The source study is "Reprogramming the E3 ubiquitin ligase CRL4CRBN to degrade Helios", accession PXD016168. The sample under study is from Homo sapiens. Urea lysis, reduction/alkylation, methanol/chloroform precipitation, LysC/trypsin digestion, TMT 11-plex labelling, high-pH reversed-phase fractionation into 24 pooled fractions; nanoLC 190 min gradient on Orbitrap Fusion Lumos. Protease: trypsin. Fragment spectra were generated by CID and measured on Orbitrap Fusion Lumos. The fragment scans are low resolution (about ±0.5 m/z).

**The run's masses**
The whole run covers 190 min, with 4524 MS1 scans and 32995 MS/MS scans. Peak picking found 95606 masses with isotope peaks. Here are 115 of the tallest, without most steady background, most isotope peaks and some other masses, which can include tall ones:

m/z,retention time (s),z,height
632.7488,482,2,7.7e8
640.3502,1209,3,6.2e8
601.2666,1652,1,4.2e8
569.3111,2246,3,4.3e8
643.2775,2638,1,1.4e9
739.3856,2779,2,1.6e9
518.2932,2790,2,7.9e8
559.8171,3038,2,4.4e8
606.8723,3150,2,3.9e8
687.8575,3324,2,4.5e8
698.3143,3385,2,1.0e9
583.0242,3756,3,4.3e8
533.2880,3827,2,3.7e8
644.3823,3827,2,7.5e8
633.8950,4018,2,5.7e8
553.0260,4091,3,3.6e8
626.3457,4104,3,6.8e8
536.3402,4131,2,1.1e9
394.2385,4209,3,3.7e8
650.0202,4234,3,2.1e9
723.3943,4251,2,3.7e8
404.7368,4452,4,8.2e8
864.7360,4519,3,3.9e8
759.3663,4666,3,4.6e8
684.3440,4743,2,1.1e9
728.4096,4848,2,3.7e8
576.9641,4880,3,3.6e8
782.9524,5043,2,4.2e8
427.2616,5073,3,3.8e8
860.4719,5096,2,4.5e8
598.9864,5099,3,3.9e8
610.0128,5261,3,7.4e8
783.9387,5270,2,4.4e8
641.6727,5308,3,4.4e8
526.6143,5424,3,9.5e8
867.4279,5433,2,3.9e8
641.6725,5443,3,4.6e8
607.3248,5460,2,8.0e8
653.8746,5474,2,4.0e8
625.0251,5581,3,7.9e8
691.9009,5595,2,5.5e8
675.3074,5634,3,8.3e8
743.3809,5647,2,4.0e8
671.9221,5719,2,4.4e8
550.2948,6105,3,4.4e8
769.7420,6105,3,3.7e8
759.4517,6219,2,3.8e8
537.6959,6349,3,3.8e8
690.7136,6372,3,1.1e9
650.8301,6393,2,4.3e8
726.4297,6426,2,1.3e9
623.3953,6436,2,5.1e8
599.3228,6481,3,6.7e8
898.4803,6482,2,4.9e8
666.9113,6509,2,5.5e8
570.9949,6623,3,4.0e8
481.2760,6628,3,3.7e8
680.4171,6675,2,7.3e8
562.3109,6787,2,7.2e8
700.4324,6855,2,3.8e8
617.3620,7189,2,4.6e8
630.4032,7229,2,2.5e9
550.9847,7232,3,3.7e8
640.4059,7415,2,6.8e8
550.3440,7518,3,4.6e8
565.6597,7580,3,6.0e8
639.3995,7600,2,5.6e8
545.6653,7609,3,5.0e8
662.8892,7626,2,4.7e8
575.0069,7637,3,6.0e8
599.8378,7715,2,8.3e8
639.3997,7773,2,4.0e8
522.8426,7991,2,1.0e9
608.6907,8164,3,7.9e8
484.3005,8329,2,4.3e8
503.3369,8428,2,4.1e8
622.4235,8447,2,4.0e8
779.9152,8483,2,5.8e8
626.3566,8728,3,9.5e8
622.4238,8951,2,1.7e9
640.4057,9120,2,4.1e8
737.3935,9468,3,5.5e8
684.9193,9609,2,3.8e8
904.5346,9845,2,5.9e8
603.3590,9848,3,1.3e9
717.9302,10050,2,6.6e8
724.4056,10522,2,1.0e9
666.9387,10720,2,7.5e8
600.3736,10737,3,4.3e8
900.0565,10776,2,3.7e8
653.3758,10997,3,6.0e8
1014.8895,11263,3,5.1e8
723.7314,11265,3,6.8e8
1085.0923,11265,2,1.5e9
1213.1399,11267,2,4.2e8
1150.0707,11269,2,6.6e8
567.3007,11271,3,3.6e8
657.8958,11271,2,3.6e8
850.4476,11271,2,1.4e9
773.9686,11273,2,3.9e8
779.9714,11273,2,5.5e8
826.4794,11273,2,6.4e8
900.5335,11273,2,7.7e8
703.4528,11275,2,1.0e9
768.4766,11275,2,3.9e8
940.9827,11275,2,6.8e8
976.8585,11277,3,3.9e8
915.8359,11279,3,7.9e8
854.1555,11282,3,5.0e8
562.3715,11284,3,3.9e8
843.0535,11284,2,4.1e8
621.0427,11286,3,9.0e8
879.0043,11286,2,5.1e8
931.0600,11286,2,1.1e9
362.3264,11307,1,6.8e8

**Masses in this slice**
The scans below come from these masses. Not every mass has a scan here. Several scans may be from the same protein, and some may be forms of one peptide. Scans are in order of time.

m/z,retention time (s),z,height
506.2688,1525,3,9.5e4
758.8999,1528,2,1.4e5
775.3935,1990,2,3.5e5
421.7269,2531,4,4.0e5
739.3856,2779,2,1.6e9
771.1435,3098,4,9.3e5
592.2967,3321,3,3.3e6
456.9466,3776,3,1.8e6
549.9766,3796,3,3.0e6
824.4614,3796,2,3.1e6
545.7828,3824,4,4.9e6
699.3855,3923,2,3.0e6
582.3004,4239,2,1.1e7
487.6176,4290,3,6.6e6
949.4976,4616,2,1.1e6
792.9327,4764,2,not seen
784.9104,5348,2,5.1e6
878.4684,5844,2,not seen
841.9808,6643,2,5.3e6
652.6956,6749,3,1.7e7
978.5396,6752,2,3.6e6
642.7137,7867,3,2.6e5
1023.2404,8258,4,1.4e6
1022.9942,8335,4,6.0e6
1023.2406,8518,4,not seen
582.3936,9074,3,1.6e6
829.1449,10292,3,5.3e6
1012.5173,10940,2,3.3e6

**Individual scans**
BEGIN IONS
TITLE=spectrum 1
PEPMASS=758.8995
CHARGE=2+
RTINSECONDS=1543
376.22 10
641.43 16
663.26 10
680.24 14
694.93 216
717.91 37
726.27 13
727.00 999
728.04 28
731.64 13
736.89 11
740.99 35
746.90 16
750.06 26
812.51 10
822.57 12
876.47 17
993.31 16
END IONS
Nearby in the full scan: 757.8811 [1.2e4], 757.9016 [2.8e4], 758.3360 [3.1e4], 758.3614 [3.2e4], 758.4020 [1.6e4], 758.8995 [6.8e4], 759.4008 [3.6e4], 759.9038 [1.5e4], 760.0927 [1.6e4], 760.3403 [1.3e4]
What each peak is: y1 = 376.22 | precursor-H2O^2 = 750.06
Suggested sequence: [+229.1629]-YM[+15.9949]TPM[+15.9949]QQK[+229.1629]
Certainty: high
Protein: Protein polybromo-1 (PBRM1, Q86U86)

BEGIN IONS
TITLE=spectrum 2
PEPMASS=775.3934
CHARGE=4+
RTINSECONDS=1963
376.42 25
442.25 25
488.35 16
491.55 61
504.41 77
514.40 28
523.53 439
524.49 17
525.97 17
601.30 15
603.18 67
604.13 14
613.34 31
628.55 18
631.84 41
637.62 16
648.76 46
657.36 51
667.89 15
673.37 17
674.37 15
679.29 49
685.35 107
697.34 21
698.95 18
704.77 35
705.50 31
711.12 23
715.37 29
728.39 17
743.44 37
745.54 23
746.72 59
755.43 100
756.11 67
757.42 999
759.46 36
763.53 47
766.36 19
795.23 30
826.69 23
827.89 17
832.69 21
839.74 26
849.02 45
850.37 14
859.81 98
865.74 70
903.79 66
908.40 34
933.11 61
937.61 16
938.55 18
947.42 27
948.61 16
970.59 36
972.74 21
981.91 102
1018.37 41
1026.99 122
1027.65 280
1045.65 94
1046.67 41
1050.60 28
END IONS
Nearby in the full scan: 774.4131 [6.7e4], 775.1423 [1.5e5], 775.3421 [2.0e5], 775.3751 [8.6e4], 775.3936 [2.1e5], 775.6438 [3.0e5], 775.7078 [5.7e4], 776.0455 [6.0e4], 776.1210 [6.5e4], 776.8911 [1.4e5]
What each peak is: y1 = 376.42 | y2 = 504.41 | y7^2 = 523.53 | b18^3 = 685.35 | b13^2 = 755.43 | b23-H2O^3 or b23-NH3^3 = 859.81 | b18^2 = 1026.99 | y7 = 1045.65 | y7 isotope = 1046.67
Suggested sequence: [+229.1629]-AHHTGSTASSEITPAQSC[+57.0215]PPM[+15.9949]TVQK[+229.1629] picked at isotope +1
Certainty: very high
Protein: S phase cyclin A-associated protein in the endoplasmic reticulum (SCAPER, Q9BY12)

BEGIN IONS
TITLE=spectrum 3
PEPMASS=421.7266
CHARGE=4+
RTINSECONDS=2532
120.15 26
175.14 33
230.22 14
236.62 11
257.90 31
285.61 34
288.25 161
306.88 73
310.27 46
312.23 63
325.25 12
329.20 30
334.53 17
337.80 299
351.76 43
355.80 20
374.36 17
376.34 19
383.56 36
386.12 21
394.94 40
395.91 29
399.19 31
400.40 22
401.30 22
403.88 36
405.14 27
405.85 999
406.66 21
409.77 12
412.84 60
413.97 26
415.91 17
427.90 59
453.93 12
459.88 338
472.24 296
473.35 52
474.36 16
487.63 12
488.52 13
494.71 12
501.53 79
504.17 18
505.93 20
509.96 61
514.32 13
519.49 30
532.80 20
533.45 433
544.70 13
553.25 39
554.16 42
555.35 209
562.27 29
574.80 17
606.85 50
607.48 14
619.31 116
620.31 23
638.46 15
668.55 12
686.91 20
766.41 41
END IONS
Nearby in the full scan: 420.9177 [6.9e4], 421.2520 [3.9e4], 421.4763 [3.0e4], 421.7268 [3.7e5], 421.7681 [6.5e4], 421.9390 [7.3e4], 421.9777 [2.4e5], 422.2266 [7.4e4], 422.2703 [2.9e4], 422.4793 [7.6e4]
What each peak is: immonium F = 120.15 | y1 = 175.14 | y4^2 = 310.27 | y2 = 312.23 | b2^2 or y7^3 = 337.80 | b4^2 = 459.88 | y3 = 472.24 | y3 isotope = 473.35 | b5^2 = 533.45 | b6^2 = 606.85 | y4 = 619.31 | y4 isotope = 620.31 | y5 = 766.41
Suggested sequence: [+229.1629]-SK[+229.1629]PM[+15.9949]FFC[+57.0215]HR
Certainty: very high
Protein: AN1-type zinc finger protein 1 (ZFAND1, Q8TCF1)

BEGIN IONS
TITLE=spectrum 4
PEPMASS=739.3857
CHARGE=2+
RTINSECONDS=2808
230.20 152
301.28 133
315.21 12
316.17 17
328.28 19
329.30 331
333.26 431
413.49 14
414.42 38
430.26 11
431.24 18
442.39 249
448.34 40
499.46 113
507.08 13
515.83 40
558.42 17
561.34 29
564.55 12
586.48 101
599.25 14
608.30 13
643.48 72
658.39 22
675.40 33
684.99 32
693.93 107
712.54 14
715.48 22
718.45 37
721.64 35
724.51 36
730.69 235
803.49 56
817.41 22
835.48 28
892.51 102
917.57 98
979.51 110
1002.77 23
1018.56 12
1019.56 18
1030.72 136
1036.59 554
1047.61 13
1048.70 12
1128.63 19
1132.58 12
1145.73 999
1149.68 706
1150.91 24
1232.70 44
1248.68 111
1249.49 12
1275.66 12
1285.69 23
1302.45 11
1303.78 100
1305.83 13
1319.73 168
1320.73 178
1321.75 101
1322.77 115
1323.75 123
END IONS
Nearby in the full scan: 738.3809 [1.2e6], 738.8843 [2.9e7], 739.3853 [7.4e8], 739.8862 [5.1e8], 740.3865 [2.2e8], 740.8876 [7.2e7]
What each peak is: a1 = 301.28 | b1 = 329.30 | y3 = 333.26 | a2 = 414.42 | b2 = 442.39 | y4 = 448.34 | b3 = 499.46 | y5 = 561.34 | b4 = 586.48 | b5 = 643.48 | y6-NH3 = 658.39 | y6 = 675.40 | precursor-H2O^2 = 730.69 | b6 = 803.49 | y7-H2O = 817.41 | y7 = 835.48 | y8 = 892.51 | b7 = 917.57 | y9 = 979.51 | y10-H2O = 1018.56 | b8 = 1030.72 | y10 = 1036.59 | b9 = 1145.73 | y11 = 1149.68 | b10 = 1232.70 | b11-H2O = 1285.69 | b11 = 1303.78
Suggested sequence: [+229.1629]-VIGSGC[+57.0215]NLDSAR
Certainty: very high
Protein: L-lactate dehydrogenase A chain (LDHA, P00338) (or a close relative)

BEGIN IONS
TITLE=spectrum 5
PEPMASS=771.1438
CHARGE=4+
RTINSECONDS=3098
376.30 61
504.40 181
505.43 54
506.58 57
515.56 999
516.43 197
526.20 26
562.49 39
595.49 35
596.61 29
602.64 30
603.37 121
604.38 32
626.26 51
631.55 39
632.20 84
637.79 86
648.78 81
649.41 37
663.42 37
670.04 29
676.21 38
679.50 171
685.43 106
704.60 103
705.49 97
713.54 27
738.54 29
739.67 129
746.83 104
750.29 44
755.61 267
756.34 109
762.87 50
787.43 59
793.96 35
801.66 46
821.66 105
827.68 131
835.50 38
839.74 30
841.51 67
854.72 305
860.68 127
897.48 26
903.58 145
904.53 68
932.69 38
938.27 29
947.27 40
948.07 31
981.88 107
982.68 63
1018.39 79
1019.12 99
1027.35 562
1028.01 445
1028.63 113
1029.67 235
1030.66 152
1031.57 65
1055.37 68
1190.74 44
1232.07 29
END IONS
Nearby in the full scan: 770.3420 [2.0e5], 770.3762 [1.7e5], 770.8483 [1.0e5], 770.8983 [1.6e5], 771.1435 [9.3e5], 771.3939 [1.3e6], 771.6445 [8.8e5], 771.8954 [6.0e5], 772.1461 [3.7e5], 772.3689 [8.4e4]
What each peak is: y1 = 376.30 | y2 = 504.40 | y2 isotope = 505.43 | y7^2 = 515.56 | y3 = 603.37 | y3 isotope = 604.38 | b11^2 = 648.78 | b18^3 = 685.43 | y4 = 704.60 | b13^2 = 755.61 | y5 = 835.50 | b15^2 = 839.74 | b16^2 or b7-H2O = 903.58 | y6 = 932.69 | b17^2 = 947.27 | b18^2 = 1027.35 | y7 = 1029.67 | y7 isotope = 1030.66
Suggested sequence: [+229.1629]-AHHTGSTASSEITPAQSC[+57.0215]PPMTVQK[+229.1629]
Certainty: very high
Protein: S phase cyclin A-associated protein in the endoplasmic reticulum (SCAPER, Q9BY12)

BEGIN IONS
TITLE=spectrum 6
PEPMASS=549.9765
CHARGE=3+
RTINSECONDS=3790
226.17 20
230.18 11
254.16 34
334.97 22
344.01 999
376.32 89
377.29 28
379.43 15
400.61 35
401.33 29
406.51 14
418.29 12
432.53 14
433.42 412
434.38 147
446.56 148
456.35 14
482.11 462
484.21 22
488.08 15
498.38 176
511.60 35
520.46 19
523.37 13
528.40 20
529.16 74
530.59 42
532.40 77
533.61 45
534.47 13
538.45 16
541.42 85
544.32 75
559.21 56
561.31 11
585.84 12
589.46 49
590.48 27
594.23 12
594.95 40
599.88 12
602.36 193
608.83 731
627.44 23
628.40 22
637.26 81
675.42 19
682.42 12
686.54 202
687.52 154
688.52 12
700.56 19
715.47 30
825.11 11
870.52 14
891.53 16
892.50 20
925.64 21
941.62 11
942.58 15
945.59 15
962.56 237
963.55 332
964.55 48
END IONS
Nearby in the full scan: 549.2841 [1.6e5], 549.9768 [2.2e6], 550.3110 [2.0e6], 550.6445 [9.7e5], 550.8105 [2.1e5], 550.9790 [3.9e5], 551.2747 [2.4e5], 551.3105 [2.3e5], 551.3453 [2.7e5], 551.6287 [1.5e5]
What each peak is: y5^2 = 344.01 | y1 = 376.32 | y1 isotope = 377.29 | y2 = 433.42 | y2 isotope = 434.38 | b6^2 = 446.56 | b7^2 = 482.11 | y3 = 532.40 | y4 = 589.46 | b11^2 = 637.26 | y5 = 686.54 | b6 = 891.53 | b7 = 962.56
Suggested sequence: [+229.1629]-TTEIC[+57.0215]GAPGVGK[+229.1629]
Certainty: very high
Protein: DNA repair protein RAD51 homolog 3 (RAD51C, O43502)

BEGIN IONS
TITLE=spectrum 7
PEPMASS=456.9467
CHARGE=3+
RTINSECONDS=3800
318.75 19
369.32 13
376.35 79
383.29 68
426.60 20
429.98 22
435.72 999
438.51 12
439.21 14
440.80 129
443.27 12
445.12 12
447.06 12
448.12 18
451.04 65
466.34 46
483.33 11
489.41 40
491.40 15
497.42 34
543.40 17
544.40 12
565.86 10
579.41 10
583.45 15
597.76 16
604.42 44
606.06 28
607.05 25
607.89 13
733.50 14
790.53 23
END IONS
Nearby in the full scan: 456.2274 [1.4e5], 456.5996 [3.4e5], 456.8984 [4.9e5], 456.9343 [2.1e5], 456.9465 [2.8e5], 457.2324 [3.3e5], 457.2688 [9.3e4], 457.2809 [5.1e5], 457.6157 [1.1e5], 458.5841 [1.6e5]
What each peak is: y1 = 376.35 | b5^2 = 383.29 | b6^2 = 440.80 | precursor-H2O^3 = 451.04 | b2 = 466.34 | y2 = 489.41 | b7^2 = 497.42 | y3 = 604.42 | y5 = 790.53
Suggested sequence: [+229.1629]-VHLGEDLK[+229.1629]
Certainty: very high
Protein: Mitochondrial ubiquitin ligase activator of NFKB 1 (MUL1, Q969V5)

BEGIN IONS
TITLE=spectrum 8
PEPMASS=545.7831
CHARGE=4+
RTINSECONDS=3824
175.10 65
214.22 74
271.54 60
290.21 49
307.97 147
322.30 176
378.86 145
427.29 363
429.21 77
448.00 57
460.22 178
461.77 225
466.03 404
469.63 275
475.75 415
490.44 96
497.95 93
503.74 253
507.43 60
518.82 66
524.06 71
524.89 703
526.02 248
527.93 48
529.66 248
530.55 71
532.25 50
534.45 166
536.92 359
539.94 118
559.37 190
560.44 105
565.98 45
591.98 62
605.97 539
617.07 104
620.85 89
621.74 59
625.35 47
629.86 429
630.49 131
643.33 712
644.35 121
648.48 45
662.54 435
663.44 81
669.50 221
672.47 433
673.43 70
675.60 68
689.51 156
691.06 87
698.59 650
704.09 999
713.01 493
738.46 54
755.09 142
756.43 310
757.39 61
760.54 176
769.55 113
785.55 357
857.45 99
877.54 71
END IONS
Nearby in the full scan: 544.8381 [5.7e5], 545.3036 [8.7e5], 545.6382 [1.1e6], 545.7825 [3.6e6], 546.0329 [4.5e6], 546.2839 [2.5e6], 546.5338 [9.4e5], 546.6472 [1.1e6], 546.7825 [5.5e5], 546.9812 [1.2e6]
What each peak is: y1 = 175.10 | y3^2 = 214.22 | y2 = 290.21 | y5^2 = 322.30 | y6^2 = 378.86 | y3 = 427.29 | b7^2 = 461.77 | y12^3 = 466.03 | b8^2 = 490.44 | y13^3 = 503.74 | b4 = 559.37 | y9^2 = 565.98 | b10^2 = 605.97 | y11-H2O^2 = 620.85 | y5-H2O = 625.35 | y11^2 = 629.86 | y5 = 643.33 | y5 isotope = 644.35 | b11^2 = 662.54 | b17^3 = 669.50 | b5 = 672.47 | b5 isotope = 673.43 | y12-H2O^2 = 689.51 | y12^2 = 698.59 | b12-H2O^2 = 704.09 | b12^2 = 713.01 | y6-H2O = 738.46 | y13^2 = 755.09 | y6 = 756.43 | y6 isotope = 757.39 | b13-H2O^2 = 760.54 | b13^2 = 769.55 | b6 = 785.55 | y7 = 857.45 | b15^2 = 877.54
Suggested sequence: [+229.1629]-GNTGIIHGAC[+57.0215]LTLTDHDR
Certainty: very high
Protein: Trafficking protein particle complex subunit 8 (TRAPPC8, Q9Y2L5)

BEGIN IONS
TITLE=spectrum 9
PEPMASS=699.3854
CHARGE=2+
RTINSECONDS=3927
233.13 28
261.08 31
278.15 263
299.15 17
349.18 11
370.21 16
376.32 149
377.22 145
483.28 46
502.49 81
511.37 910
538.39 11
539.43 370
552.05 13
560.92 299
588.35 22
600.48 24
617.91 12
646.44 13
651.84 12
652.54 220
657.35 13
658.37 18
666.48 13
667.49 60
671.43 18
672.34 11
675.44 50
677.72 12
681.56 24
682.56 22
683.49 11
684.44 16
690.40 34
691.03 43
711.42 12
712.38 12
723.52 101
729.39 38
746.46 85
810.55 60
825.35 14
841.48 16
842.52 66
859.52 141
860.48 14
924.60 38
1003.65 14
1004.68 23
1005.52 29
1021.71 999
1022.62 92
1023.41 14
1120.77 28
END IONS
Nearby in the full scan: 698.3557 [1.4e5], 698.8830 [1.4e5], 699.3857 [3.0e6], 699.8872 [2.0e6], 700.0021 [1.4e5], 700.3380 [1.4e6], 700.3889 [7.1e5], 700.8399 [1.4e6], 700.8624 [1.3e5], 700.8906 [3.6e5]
What each peak is: b2-NH3 = 261.08 | b2 = 278.15 | y1 = 376.32 | b3 = 377.22 | y7-H2O^2 = 502.49 | y7^2 = 511.37 | y2 = 539.43 | y8^2 = 560.92 | b5 = 588.35 | y3 = 652.54 | b6 = 675.44 | precursor-H2O^2 = 690.40 | y4 = 723.52 | b7-NH3 = 729.39 | b7 = 746.46 | y5 = 810.55 | b8-NH3 = 842.52 | b8 = 859.52 | b8 isotope = 860.48 | y6 = 924.60 | b9-NH3 = 1005.52 | y7 = 1021.71 | b9 = 1022.62 | y8 = 1120.77
Suggested sequence: YNVPNSAIYK[+229.1629]
Certainty: very high
Protein: Protein polybromo-1 (PBRM1, Q86U86)

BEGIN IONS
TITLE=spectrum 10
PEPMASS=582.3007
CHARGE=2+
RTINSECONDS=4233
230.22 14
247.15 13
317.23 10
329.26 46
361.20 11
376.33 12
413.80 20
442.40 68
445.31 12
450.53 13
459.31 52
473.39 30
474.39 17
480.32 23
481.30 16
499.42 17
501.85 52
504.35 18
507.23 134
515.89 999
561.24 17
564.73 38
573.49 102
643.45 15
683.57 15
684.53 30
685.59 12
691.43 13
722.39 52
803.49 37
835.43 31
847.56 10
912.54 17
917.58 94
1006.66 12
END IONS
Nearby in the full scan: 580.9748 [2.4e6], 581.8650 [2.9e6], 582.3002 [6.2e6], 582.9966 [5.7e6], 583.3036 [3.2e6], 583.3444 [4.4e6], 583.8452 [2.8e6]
Relative to scan 4, this peptide measures about 314.17 Da lighter. The peaks in common include that scan's b1, b2, b5, b6 and b7. Shifted by that mass: that scan's y5 to 247.15 (y2 here), y6 to 361.20 (y3 here), y10 to 722.39 (y7 here), y11 to 835.43 (y8 here).
What each peak is: y2 = 247.15 | b1 = 329.26 | y3 = 361.20 | b2 = 442.40 | precursor-H2O^2 = 573.49 | b5 = 643.45 | y7 = 722.39 | b6 = 803.49 | y8 = 835.43 | b7 = 917.58
Suggested sequence: [+229.1629]-VIGSGC[+57.0215]NLD
Certainty: very high
Protein: L-lactate dehydrogenase A chain (LDHA, P00338) (or a close relative)

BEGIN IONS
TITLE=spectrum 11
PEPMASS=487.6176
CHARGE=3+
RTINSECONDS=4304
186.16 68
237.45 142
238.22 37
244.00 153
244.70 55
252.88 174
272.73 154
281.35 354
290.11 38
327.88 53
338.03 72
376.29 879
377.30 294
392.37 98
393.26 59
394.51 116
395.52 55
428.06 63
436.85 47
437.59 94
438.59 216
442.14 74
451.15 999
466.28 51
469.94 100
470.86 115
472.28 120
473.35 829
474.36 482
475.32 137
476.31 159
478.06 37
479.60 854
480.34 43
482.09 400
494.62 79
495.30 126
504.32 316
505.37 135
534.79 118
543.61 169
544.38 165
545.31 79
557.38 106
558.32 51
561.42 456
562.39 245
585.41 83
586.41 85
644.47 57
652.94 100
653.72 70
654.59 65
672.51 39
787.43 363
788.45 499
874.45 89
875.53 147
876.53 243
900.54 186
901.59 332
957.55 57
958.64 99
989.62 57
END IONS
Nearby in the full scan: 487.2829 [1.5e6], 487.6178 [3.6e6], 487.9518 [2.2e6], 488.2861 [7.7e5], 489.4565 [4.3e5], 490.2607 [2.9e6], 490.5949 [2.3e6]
What each peak is: y2^2 = 252.88 | y3^2 = 281.35 | b4-H2O^2 = 327.88 | y4^2 = 338.03 | y1 = 376.29 | y1 isotope = 377.30 | b5^2 = 394.51 | b6^2 = 451.15 | b7^2 = 479.60 | y2 = 504.32 | y2 isotope = 505.37 | b8^2 or y8-NH3^2 = 543.61 | b3 = 557.38 | b3 isotope = 558.32 | y3 = 561.42 | b4 = 672.51 | b5 = 787.43 | b6 = 900.54 | b7 = 957.55
Suggested sequence: [+229.1629]-EVVDDLGQK[+229.1629]
Certainty: very high
Protein: tRNA (carboxymethyluridine(34)-5-O)-methyltransferase ALKBH8 (ALKBH8, Q96BT7)

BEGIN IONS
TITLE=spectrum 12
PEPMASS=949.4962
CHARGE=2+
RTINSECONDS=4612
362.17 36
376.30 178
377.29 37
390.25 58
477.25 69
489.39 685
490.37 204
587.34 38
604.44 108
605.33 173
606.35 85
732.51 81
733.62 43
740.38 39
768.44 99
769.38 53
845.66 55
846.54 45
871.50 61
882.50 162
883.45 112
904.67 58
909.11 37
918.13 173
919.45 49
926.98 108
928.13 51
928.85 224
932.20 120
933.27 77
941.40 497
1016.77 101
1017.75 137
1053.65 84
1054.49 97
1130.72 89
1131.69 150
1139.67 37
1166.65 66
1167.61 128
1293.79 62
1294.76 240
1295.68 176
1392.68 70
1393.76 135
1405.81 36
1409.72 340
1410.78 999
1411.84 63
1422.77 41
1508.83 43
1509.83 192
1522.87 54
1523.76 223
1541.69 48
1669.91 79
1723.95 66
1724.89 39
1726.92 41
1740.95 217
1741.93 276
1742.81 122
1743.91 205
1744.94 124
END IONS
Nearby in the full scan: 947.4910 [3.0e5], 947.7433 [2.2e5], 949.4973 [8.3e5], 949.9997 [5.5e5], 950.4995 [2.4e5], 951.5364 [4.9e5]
What each peak is: a1 = 362.17 | y1 = 376.30 | y1 isotope = 377.29 | b1 = 390.25 | b2 = 477.25 | y2 = 489.39 | y2 isotope = 490.37 | b3-H2O = 587.34 | y3 = 604.44 | b3 = 605.33 | b3 isotope = 606.35 | y4 = 732.51 | y4 isotope = 733.62 | a4 = 740.38 | b4 = 768.44 | b4 isotope = 769.38 | y5 = 845.66 | b5 = 882.50 | b5 isotope = 883.45 | precursor-NH3^2 = 941.40 | y7 = 1016.77 | b7 = 1053.65 | y8 = 1130.72 | b8 = 1166.65 | y9 = 1293.79 | b9 = 1294.76 | b9 isotope = 1295.68 | b10-NH3 = 1392.68 | b10 = 1409.72 | y11 = 1508.83 | b11 = 1522.87
Suggested sequence: [+229.1629]-C[+57.0215]SQYNGNLQDLK[+229.1629]
Certainty: very high
Protein: Cold shock domain-containing protein E1 (CSDE1, O75534)

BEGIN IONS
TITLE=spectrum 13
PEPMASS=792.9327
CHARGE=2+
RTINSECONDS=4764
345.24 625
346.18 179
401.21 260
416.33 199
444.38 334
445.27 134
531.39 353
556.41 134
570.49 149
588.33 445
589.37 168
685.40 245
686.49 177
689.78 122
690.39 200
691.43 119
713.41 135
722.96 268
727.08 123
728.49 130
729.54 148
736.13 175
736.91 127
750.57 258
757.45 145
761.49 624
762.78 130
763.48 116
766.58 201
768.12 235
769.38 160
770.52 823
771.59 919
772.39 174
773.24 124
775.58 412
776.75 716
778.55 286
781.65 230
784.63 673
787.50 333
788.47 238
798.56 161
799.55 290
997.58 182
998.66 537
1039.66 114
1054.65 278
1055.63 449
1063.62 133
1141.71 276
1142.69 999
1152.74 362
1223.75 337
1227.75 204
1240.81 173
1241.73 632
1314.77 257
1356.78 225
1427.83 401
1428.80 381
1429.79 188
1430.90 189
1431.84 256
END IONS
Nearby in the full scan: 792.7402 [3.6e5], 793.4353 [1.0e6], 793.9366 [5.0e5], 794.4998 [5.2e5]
What each peak is: b1 = 345.24 | a2 = 416.33 | b2 = 444.38 | b2 isotope = 445.27 | b3 = 531.39 | b4-H2O = 570.49 | b4 = 588.33 | b4 isotope = 589.37 | b5 = 685.40 | y6 = 690.39 | y7 = 787.50 | b6 = 798.56 | y9 = 997.58 | y10 = 1054.65 | b9 = 1063.62 | y11 = 1141.71 | y12-NH3 = 1223.75 | y12 = 1240.81
Suggested sequence: [+229.1629]-DVSGPLPPAYSPR
Certainty: very high
Protein: Valine--tRNA ligase, mitochondrial (VARS2, Q5ST30)

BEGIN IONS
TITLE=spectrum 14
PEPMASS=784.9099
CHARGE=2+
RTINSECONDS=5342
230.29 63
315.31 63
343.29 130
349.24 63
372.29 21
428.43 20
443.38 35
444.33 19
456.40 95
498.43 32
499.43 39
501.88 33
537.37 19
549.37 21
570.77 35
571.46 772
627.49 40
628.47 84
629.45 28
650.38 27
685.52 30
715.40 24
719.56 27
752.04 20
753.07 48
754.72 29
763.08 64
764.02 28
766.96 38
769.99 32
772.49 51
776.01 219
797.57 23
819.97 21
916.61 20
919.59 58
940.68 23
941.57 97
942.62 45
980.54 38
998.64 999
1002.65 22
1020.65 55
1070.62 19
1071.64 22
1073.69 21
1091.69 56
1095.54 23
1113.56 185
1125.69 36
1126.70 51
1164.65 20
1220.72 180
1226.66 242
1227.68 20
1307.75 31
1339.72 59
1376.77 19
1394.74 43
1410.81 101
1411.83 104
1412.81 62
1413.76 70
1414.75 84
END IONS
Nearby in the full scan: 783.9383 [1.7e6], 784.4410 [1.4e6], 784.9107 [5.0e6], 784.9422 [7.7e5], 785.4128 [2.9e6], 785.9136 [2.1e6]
What each peak is: a1 = 315.31 | b1 = 343.29 | y3 = 349.24 | a2 = 428.43 | b2 = 456.40 | y5 = 549.37 | b3 = 571.46 | b4 = 628.47 | b4 isotope = 629.45 | y6 = 650.38 | b5 = 685.52 | b6 = 772.49 | precursor-H2O^2 = 776.01 | y7 = 797.57 | b7 = 919.59 | y9 = 941.57 | y9 isotope = 942.62 | y10-H2O = 980.54 | y10 = 998.64 | b8-H2O = 1002.65 | b8 = 1020.65 | b9-H2O = 1073.69 | b9 = 1091.69 | y11-H2O = 1095.54 | y11 = 1113.56 | b10 = 1220.72 | y12 = 1226.66 | y12 isotope = 1227.68 | b11 = 1307.75 | b12-H2O = 1376.77 | b12 = 1394.74
Suggested sequence: [+229.1629]-LLDGGSFTAESSR
Certainty: very high
Protein: EEIG family member 2 (EEIG2, Q5T8I3)

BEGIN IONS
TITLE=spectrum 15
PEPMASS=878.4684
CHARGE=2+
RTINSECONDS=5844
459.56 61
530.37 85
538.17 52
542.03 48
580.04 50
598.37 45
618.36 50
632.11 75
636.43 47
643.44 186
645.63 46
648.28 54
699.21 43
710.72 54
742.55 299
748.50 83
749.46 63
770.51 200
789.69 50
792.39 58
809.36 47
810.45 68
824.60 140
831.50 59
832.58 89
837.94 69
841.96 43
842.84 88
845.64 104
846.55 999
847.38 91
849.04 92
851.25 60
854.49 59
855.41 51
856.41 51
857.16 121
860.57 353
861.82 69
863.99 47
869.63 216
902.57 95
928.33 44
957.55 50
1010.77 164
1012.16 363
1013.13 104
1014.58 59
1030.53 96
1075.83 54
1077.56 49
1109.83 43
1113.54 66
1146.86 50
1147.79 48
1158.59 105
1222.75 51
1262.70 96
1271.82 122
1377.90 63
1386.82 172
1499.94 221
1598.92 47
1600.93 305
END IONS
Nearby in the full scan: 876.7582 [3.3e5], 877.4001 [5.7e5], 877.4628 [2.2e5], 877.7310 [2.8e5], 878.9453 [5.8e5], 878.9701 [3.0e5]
What each peak is: b3 = 530.37 | y5 = 598.37 | b4 = 643.44 | b5 = 742.55 | y7 = 854.49 | precursor-H2O^2 = 869.63 | b6 = 902.57 | y8 = 1014.58 | b7 = 1030.53 | y9 = 1113.54 | b8 = 1158.59 | b9 = 1271.82 | b10 = 1386.82 | b11 = 1499.94 | b12 = 1600.93
Suggested sequence: [+229.1629]-TQAIVC[+57.0215]QQLDLTH
Certainty: very high
Protein: ATP-binding cassette sub-family E member 1 (ABCE1, P61221)

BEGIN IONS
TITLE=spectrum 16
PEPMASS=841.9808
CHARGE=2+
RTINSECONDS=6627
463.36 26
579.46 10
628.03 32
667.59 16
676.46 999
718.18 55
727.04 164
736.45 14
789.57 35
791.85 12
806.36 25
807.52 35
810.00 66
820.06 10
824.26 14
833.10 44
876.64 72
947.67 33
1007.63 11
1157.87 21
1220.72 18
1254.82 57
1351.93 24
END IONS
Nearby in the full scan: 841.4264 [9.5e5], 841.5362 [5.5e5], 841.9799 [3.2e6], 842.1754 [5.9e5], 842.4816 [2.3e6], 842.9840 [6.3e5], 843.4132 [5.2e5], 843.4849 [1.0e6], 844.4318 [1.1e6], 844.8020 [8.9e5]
What each peak is: y2 = 463.36 | y10^2 = 628.03 | y4 = 676.46 | y12-H2O^2 = 718.18 | y12^2 = 727.04 | b7 = 736.45 | b8 = 807.52 | precursor-H2O^2 = 833.10 | y6 = 876.64 | y7 = 947.67 | b10 = 1007.63 | y9 = 1157.87 | b12 = 1220.72 | y10 = 1254.82 | y11 = 1351.93
Suggested sequence: TETPPPLASLNVSK[+229.1629]
Certainty: very high
Protein: Protein LSM12 (LSM12, Q3MHD2)

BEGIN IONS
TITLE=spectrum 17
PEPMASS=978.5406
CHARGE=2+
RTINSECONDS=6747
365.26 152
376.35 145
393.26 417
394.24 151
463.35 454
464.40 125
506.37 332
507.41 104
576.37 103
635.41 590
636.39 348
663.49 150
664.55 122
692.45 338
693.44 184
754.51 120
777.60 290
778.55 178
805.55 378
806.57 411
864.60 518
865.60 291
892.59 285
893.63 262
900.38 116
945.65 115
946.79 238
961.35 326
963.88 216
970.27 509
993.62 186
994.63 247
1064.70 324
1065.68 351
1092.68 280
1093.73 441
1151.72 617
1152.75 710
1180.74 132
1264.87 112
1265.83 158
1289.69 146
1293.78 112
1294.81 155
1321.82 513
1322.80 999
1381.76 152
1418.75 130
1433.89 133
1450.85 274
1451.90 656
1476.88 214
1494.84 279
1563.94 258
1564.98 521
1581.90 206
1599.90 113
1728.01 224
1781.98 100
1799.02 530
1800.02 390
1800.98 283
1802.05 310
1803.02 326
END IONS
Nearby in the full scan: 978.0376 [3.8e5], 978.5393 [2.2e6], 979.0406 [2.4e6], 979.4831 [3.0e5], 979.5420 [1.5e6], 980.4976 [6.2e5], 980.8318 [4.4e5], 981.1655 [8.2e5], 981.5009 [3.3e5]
What each peak is: a1 = 365.26 | y1 = 376.35 | b1 = 393.26 | b1 isotope = 394.24 | y2 = 463.35 | y2 isotope = 464.40 | b2 = 506.37 | b2 isotope = 507.41 | y3 or y9^2 = 576.37 | b3 = 635.41 | y4 = 663.49 | b4 = 692.45 | b4 isotope = 693.44 | y5 = 777.60 | y5 isotope = 778.55 | b5 = 805.55 | y6 = 864.60 | y6 isotope = 865.60 | b6 = 892.59 | b7-H2O = 945.65 | y7 = 993.62 | y8 = 1064.70 | b8 = 1092.68 | y9 = 1151.72 | y10 = 1264.87 | b10 = 1293.78 | y11 = 1321.82 | y12-NH3 = 1433.89 | y12 = 1450.85 | b12-NH3 = 1476.88 | y13 = 1563.94
Suggested sequence: [+229.1629]-YIEGLSAESNSISK[+229.1629]
Certainty: very high
Protein: Protein polybromo-1 (PBRM1, Q86U86)

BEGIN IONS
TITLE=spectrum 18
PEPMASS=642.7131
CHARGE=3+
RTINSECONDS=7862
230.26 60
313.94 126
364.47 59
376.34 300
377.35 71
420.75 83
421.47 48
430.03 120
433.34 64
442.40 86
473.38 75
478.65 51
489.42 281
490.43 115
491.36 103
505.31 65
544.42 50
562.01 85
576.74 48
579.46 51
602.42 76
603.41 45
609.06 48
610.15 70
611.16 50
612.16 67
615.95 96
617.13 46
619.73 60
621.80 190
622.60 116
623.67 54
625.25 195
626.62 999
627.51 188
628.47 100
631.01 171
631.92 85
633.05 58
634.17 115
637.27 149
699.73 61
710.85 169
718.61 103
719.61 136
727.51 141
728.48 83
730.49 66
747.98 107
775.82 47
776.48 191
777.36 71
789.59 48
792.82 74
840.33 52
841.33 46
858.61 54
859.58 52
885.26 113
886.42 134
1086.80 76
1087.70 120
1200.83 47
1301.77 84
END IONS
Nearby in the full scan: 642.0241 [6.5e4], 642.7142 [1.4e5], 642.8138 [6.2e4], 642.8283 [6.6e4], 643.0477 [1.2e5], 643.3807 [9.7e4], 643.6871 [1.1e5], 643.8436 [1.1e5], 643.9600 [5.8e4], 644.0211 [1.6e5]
What each peak is: y3^2 = 313.94 | y4^2 = 364.47 | y1 = 376.34 | y1 isotope = 377.35 | b5^2 = 430.03 | b2 = 442.40 | y6^2 = 478.65 | y2 = 489.42 | y2 isotope = 490.43 | b3 = 602.42 | y3 = 626.62 | y3 isotope = 627.51 | b10^2 = 719.61 | y4 = 727.51 | y4 isotope = 728.48 | b4 = 730.49 | y11^2 = 792.82 | b5 = 858.61 | b7 = 1086.80
Suggested sequence: [+229.1629]-IVC[+57.0215]QQLDLTHLK[+229.1629]
Certainty: very high
Protein: ATP-binding cassette sub-family E member 1 (ABCE1, P61221)

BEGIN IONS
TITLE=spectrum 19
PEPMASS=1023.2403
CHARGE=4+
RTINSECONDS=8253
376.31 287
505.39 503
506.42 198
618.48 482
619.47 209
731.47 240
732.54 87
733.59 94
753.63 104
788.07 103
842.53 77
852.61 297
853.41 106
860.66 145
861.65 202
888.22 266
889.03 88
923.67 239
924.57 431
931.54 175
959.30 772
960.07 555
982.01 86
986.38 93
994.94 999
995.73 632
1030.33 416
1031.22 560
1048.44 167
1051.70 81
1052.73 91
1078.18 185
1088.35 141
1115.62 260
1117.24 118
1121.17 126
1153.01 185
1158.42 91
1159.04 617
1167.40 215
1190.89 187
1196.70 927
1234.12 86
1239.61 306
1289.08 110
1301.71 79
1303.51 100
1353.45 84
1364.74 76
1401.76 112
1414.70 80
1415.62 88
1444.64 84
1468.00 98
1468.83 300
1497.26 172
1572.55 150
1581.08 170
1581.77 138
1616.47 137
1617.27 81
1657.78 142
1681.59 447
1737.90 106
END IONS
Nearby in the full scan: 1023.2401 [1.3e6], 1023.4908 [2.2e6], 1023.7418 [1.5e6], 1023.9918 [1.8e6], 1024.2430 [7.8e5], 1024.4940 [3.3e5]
What each peak is: y1 = 376.31 | y2 = 505.39 | y2 isotope = 506.42 | y3 = 618.48 | y3 isotope = 619.47 | y4 = 731.47 | y4 isotope = 732.54 | b12^2 = 788.07 | y5-H2O = 842.53 | b13^2 = 852.61 | y5 = 860.66 | b14^2 = 888.22 | b15^2 = 923.67 | b6-H2O = 924.57 | y6 = 931.54 | b16^2 or y17^2 = 959.30 | b17^2 = 994.94 | b18^2 = 1030.33 | y22^2 = 1159.04 | b27^2 = 1468.00 | y32-H2O^2 = 1657.78
Suggested sequence: [+229.1629]-RPQFSPTGDC[+57.0215]QAEAAAAAN[+0.9840]GTGGEEDDGPAAELLEK[+229.1629]
Certainty: very low
Could also be: [+229.1629]-RPQ[+0.9840]FSPTGDC[+57.0215]QAEAAAAANGTGGEEDDGPAAELLEK[+229.1629] (very low); [+229.1629]-RPQFSPTGDC[+57.0215]Q[+0.9840]AEAAAAANGTGGEEDDGPAAELLEK[+229.1629] (very low); [+229.1629]-R[+0.9840]PQFSPTGDC[+57.0215]QAEAAAAANGTGGEEDDGPAAELLEK[+229.1629] (very low)
Localization is not certain.
Protein: HEAT repeat-containing protein 3 (HEATR3, Q7Z4Q2), if the peptide is right

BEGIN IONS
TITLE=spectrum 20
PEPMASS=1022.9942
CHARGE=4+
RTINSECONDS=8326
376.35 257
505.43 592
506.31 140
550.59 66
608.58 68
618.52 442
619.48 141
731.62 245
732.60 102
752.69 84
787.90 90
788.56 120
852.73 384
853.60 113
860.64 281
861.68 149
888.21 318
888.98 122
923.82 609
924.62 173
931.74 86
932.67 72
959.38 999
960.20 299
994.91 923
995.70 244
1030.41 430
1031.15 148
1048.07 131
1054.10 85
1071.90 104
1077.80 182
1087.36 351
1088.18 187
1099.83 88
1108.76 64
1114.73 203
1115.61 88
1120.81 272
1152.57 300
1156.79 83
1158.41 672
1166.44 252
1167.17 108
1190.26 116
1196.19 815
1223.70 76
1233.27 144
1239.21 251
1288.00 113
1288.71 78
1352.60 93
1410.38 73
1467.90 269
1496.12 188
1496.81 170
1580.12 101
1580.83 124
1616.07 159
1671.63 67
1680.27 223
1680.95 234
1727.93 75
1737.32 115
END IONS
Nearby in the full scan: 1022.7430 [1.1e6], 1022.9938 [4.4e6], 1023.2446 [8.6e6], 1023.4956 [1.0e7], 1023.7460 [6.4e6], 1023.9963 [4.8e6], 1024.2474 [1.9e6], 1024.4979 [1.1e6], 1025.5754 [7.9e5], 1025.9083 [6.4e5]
What each peak is: y1 = 376.35 | y2 = 505.43 | y2 isotope = 506.31 | y8^2 = 550.59 | b9^2 = 608.58 | y3 = 618.52 | y3 isotope = 619.48 | y4 = 731.62 | y4 isotope = 732.60 | b11^2 = 752.69 | b12^2 = 787.90 | b13^2 = 852.73 | y5 = 860.64 | y5 isotope = 861.68 | b14^2 = 888.21 | b15^2 = 923.82 | y6 = 931.74 | b16^2 or y17^2 = 959.38 | b17^2 = 994.91 | b18^2 = 1030.41 | y20^2 or b19^2 = 1087.36 | y8 = 1099.83 | y9 = 1156.79 | y22^2 = 1158.41 | b21^2 = 1166.44 | b24^2 = 1288.00 | b25^2 = 1352.60 | b28^2 = 1496.12 | b30^2 = 1580.12
Suggested sequence: [+229.1629]-RPQFSPTGDC[+57.0215]QAEAAAAANGTGGEEDDGPAAELLEK[+229.1629]
Certainty: very high
Protein: HEAT repeat-containing protein 3 (HEATR3, Q7Z4Q2)

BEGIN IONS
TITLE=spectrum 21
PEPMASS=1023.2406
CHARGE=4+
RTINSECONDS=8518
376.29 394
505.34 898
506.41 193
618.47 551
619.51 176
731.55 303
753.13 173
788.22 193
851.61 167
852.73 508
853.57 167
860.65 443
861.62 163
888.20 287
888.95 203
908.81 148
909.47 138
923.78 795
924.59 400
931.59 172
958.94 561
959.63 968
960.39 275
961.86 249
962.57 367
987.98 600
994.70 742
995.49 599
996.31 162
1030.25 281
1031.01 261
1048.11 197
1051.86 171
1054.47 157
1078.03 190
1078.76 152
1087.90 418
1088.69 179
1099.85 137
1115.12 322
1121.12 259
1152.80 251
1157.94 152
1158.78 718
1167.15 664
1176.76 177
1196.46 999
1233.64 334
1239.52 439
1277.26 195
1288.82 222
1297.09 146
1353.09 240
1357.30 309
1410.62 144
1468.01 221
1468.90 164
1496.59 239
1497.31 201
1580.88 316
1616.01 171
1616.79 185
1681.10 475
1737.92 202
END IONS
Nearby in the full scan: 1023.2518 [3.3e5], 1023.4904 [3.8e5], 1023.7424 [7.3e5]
What each peak is: y1 = 376.29 | y2 = 505.34 | y2 isotope = 506.41 | y3 = 618.47 | y3 isotope = 619.51 | y4 = 731.55 | b11^2 = 753.13 | y14^2 = 851.61 | y5 = 860.65 | y5 isotope = 861.62 | y6 = 931.59 | b16^2 = 959.63 | y19^2 = 1051.86 | y20-H2O^2 = 1078.03 | b19-H2O^2 or y20-NH3^2 = 1078.76 | b19^2 = 1087.90 | y8 = 1099.85 | b25^2 = 1353.09 | b27^2 = 1468.01 | b28^2 = 1496.59 | b31^2 = 1616.01
Suggested sequence: [+229.1629]-RPQ[+0.9840]FSPTGDC[+57.0215]QAEAAAAANGTGGEEDDGPAAELLEK[+229.1629]
Certainty: low
Could also be: [+229.1629]-RPQFSPTGDC[+57.0215]Q[+0.9840]AEAAAAANGTGGEEDDGPAAELLEK[+229.1629] (low)
Localization is not certain.
Protein: HEAT repeat-containing protein 3 (HEATR3, Q7Z4Q2)

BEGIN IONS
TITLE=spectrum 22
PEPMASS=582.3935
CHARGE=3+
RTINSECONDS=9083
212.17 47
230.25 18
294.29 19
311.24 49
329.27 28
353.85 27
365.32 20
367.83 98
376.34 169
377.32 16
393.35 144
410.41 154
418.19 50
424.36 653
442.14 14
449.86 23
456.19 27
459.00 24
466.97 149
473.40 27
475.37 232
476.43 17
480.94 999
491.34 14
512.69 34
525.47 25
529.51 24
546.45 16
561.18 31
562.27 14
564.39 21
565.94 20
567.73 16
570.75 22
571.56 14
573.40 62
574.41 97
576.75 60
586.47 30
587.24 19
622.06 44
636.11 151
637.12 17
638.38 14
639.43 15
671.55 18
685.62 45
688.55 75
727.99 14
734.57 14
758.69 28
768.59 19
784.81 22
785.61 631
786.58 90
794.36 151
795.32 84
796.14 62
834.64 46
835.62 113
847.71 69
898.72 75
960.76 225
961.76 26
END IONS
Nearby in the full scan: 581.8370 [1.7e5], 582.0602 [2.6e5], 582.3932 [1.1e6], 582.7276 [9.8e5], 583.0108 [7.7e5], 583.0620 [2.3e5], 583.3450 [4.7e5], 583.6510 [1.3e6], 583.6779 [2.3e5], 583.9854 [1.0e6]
What each peak is: b2^2 = 367.83 | y1 = 376.34 | y1 isotope = 377.32 | y5^2 = 393.35 | b3^2 = 424.36 | y6^2 = 449.86 | y2 = 475.37 | y2 isotope = 476.43 | b4^2 = 480.94 | b5^2 = 529.51 | y3 = 574.41 | b6^2 = 586.47 | b7^2 = 636.11 | b8^2 = 685.62 | y4 = 688.55 | y5 = 785.61 | y5 isotope = 786.58 | b3 = 847.71 | y6 = 898.72 | b4 = 960.76 | b4 isotope = 961.76
Suggested sequence: [+229.1629]-K[+229.1629]FIIPNVVK[+229.1629]
Certainty: very high
Protein: L-lactate dehydrogenase A chain (LDHA, P00338)

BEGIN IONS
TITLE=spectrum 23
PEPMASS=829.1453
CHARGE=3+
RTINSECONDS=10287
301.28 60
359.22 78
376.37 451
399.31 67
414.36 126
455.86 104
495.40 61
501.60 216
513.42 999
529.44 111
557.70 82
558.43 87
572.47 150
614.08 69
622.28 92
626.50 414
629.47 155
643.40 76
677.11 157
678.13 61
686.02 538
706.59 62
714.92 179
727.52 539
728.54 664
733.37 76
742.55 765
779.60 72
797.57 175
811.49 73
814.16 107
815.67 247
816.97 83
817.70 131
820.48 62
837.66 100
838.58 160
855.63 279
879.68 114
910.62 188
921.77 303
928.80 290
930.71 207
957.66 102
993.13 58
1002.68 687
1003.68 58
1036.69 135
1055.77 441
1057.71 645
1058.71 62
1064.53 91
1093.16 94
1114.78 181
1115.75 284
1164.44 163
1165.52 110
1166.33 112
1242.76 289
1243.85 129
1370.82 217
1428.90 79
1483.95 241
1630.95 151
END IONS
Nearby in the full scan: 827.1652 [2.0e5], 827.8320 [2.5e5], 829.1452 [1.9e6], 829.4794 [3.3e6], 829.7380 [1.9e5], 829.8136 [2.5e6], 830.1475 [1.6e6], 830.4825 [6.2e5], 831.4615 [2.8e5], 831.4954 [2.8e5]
What each peak is: b1 = 301.28 | y1 = 376.37 | b2 = 414.36 | y2-H2O = 495.40 | y2 = 513.42 | b9^2 = 529.44 | y12^3 or b10^2 = 557.70 | b4 = 572.47 | b11^2 or y8^2 = 622.28 | y3 = 626.50 | b5 = 629.47 | b12-H2O^2 = 677.11 | b12^2 = 686.02 | y10^2 = 714.92 | y4 = 727.52 | b6 = 728.54 | b13-H2O^2 = 733.37 | b13^2 = 742.55 | y11^2 = 779.60 | b7-H2O = 797.57 | b7 = 815.67 | y5-H2O = 837.66 | y5-NH3 = 838.58 | y5 = 855.63 | y13^2 = 879.68 | b8-H2O = 910.62 | b16-H2O^2 = 921.77 | b16^2 = 930.71 | y15^2 = 957.66 | y16^2 = 993.13 | y6 = 1002.68 | y6 isotope = 1003.68 | y17^2 = 1036.69 | b18^2 = 1055.77 | b9 = 1057.71 | b9 isotope = 1058.71 | y18^2 = 1093.16 | b10 = 1114.78 | y7 = 1115.75 | b11 = 1242.76 | y8 = 1243.85 | b12 = 1370.82 | y10 = 1428.90 | b13 = 1483.95 | b14 = 1630.95
Suggested sequence: [+229.1629]-AISAGVSLEGQQLFQTIHK[+229.1629]
Certainty: very high
Protein: Protein LSM12 (LSM12, Q3MHD2)

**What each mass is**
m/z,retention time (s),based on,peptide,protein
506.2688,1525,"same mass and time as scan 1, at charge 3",[+229.1629]-YM[+15.9949]TPM[+15.9949]QQK[+229.1629],PBRM1
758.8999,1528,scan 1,[+229.1629]-YM[+15.9949]TPM[+15.9949]QQK[+229.1629],PBRM1
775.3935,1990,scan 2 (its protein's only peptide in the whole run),[+229.1629]-AHHTGSTASSEITPAQSC[+57.0215]PPM[+15.9949]TVQK[+229.1629] picked at isotope +1,SCAPER (rests on one peptide)
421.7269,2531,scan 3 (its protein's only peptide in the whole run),[+229.1629]-SK[+229.1629]PM[+15.9949]FFC[+57.0215]HR,ZFAND1 (rests on one peptide)
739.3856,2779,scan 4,[+229.1629]-VIGSGC[+57.0215]NLDSAR,LDHA (or a close relative)
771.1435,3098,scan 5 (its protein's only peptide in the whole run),[+229.1629]-AHHTGSTASSEITPAQSC[+57.0215]PPMTVQK[+229.1629],SCAPER (rests on one peptide)
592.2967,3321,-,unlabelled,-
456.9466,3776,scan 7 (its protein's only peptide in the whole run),[+229.1629]-VHLGEDLK[+229.1629],MUL1 (rests on one peptide)
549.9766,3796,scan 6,[+229.1629]-TTEIC[+57.0215]GAPGVGK[+229.1629],RAD51C
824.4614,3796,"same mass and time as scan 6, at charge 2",[+229.1629]-TTEIC[+57.0215]GAPGVGK[+229.1629],RAD51C
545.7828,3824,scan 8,[+229.1629]-GNTGIIHGAC[+57.0215]LTLTDHDR,TRAPPC8
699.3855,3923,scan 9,YNVPNSAIYK[+229.1629],PBRM1
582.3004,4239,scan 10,[+229.1629]-VIGSGC[+57.0215]NLD,LDHA (or a close relative)
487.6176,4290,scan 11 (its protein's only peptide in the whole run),[+229.1629]-EVVDDLGQK[+229.1629],ALKBH8 (rests on one peptide)
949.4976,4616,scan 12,[+229.1629]-C[+57.0215]SQYNGNLQDLK[+229.1629],CSDE1
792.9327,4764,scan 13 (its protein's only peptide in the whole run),[+229.1629]-DVSGPLPPAYSPR,VARS2 (rests on one peptide)
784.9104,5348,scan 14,[+229.1629]-LLDGGSFTAESSR,EEIG2
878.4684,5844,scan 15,[+229.1629]-TQAIVC[+57.0215]QQLDLTH,ABCE1
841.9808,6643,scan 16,TETPPPLASLNVSK[+229.1629],LSM12
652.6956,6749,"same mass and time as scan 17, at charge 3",[+229.1629]-YIEGLSAESNSISK[+229.1629],PBRM1
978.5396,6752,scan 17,[+229.1629]-YIEGLSAESNSISK[+229.1629],PBRM1
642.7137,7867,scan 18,[+229.1629]-IVC[+57.0215]QQLDLTHLK[+229.1629],ABCE1
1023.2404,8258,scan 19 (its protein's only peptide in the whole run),[+229.1629]-RPQFSPTGDC[+57.0215]QAEAAAAAN[+0.9840]GTGGEEDDGPAAELLEK[+229.1629] (only a guess),"HEATR3, if the peptide is right (rests on one peptide)"
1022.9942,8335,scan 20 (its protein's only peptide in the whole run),[+229.1629]-RPQFSPTGDC[+57.0215]QAEAAAAANGTGGEEDDGPAAELLEK[+229.1629],HEATR3 (rests on one peptide)
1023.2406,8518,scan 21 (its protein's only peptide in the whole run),[+229.1629]-RPQ[+0.9840]FSPTGDC[+57.0215]QAEAAAAANGTGGEEDDGPAAELLEK[+229.1629] (site uncertain),HEATR3 (rests on one peptide)
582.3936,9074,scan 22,[+229.1629]-K[+229.1629]FIIPNVVK[+229.1629],LDHA
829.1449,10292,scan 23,[+229.1629]-AISAGVSLEGQQLFQTIHK[+229.1629],LSM12
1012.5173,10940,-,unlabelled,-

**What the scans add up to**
- Scans 1, 9 and 17: 3 peptides of Protein polybromo-1 (PBRM1, Q86U86). These scans cover residues 462-471, 654-661 and 1613-1626 of its 1689 residues.
- Scans 4, 10 and 22: 3 peptides of L-lactate dehydrogenase A chain (LDHA, P00338). These scans cover residues 118-126 and 158-169 of its 332 residues. 2 of the peptides could also come from a close relative.
- Scans 15 and 18: 2 peptides of ATP-binding cassette sub-family E member 1 (ABCE1, P61221). These scans cover residues 196-210 of its 599 residues.
- Scans 16 and 23: 2 peptides of Protein LSM12 (LSM12, Q3MHD2). These scans cover residues 73-86 and 104-122 of its 195 residues.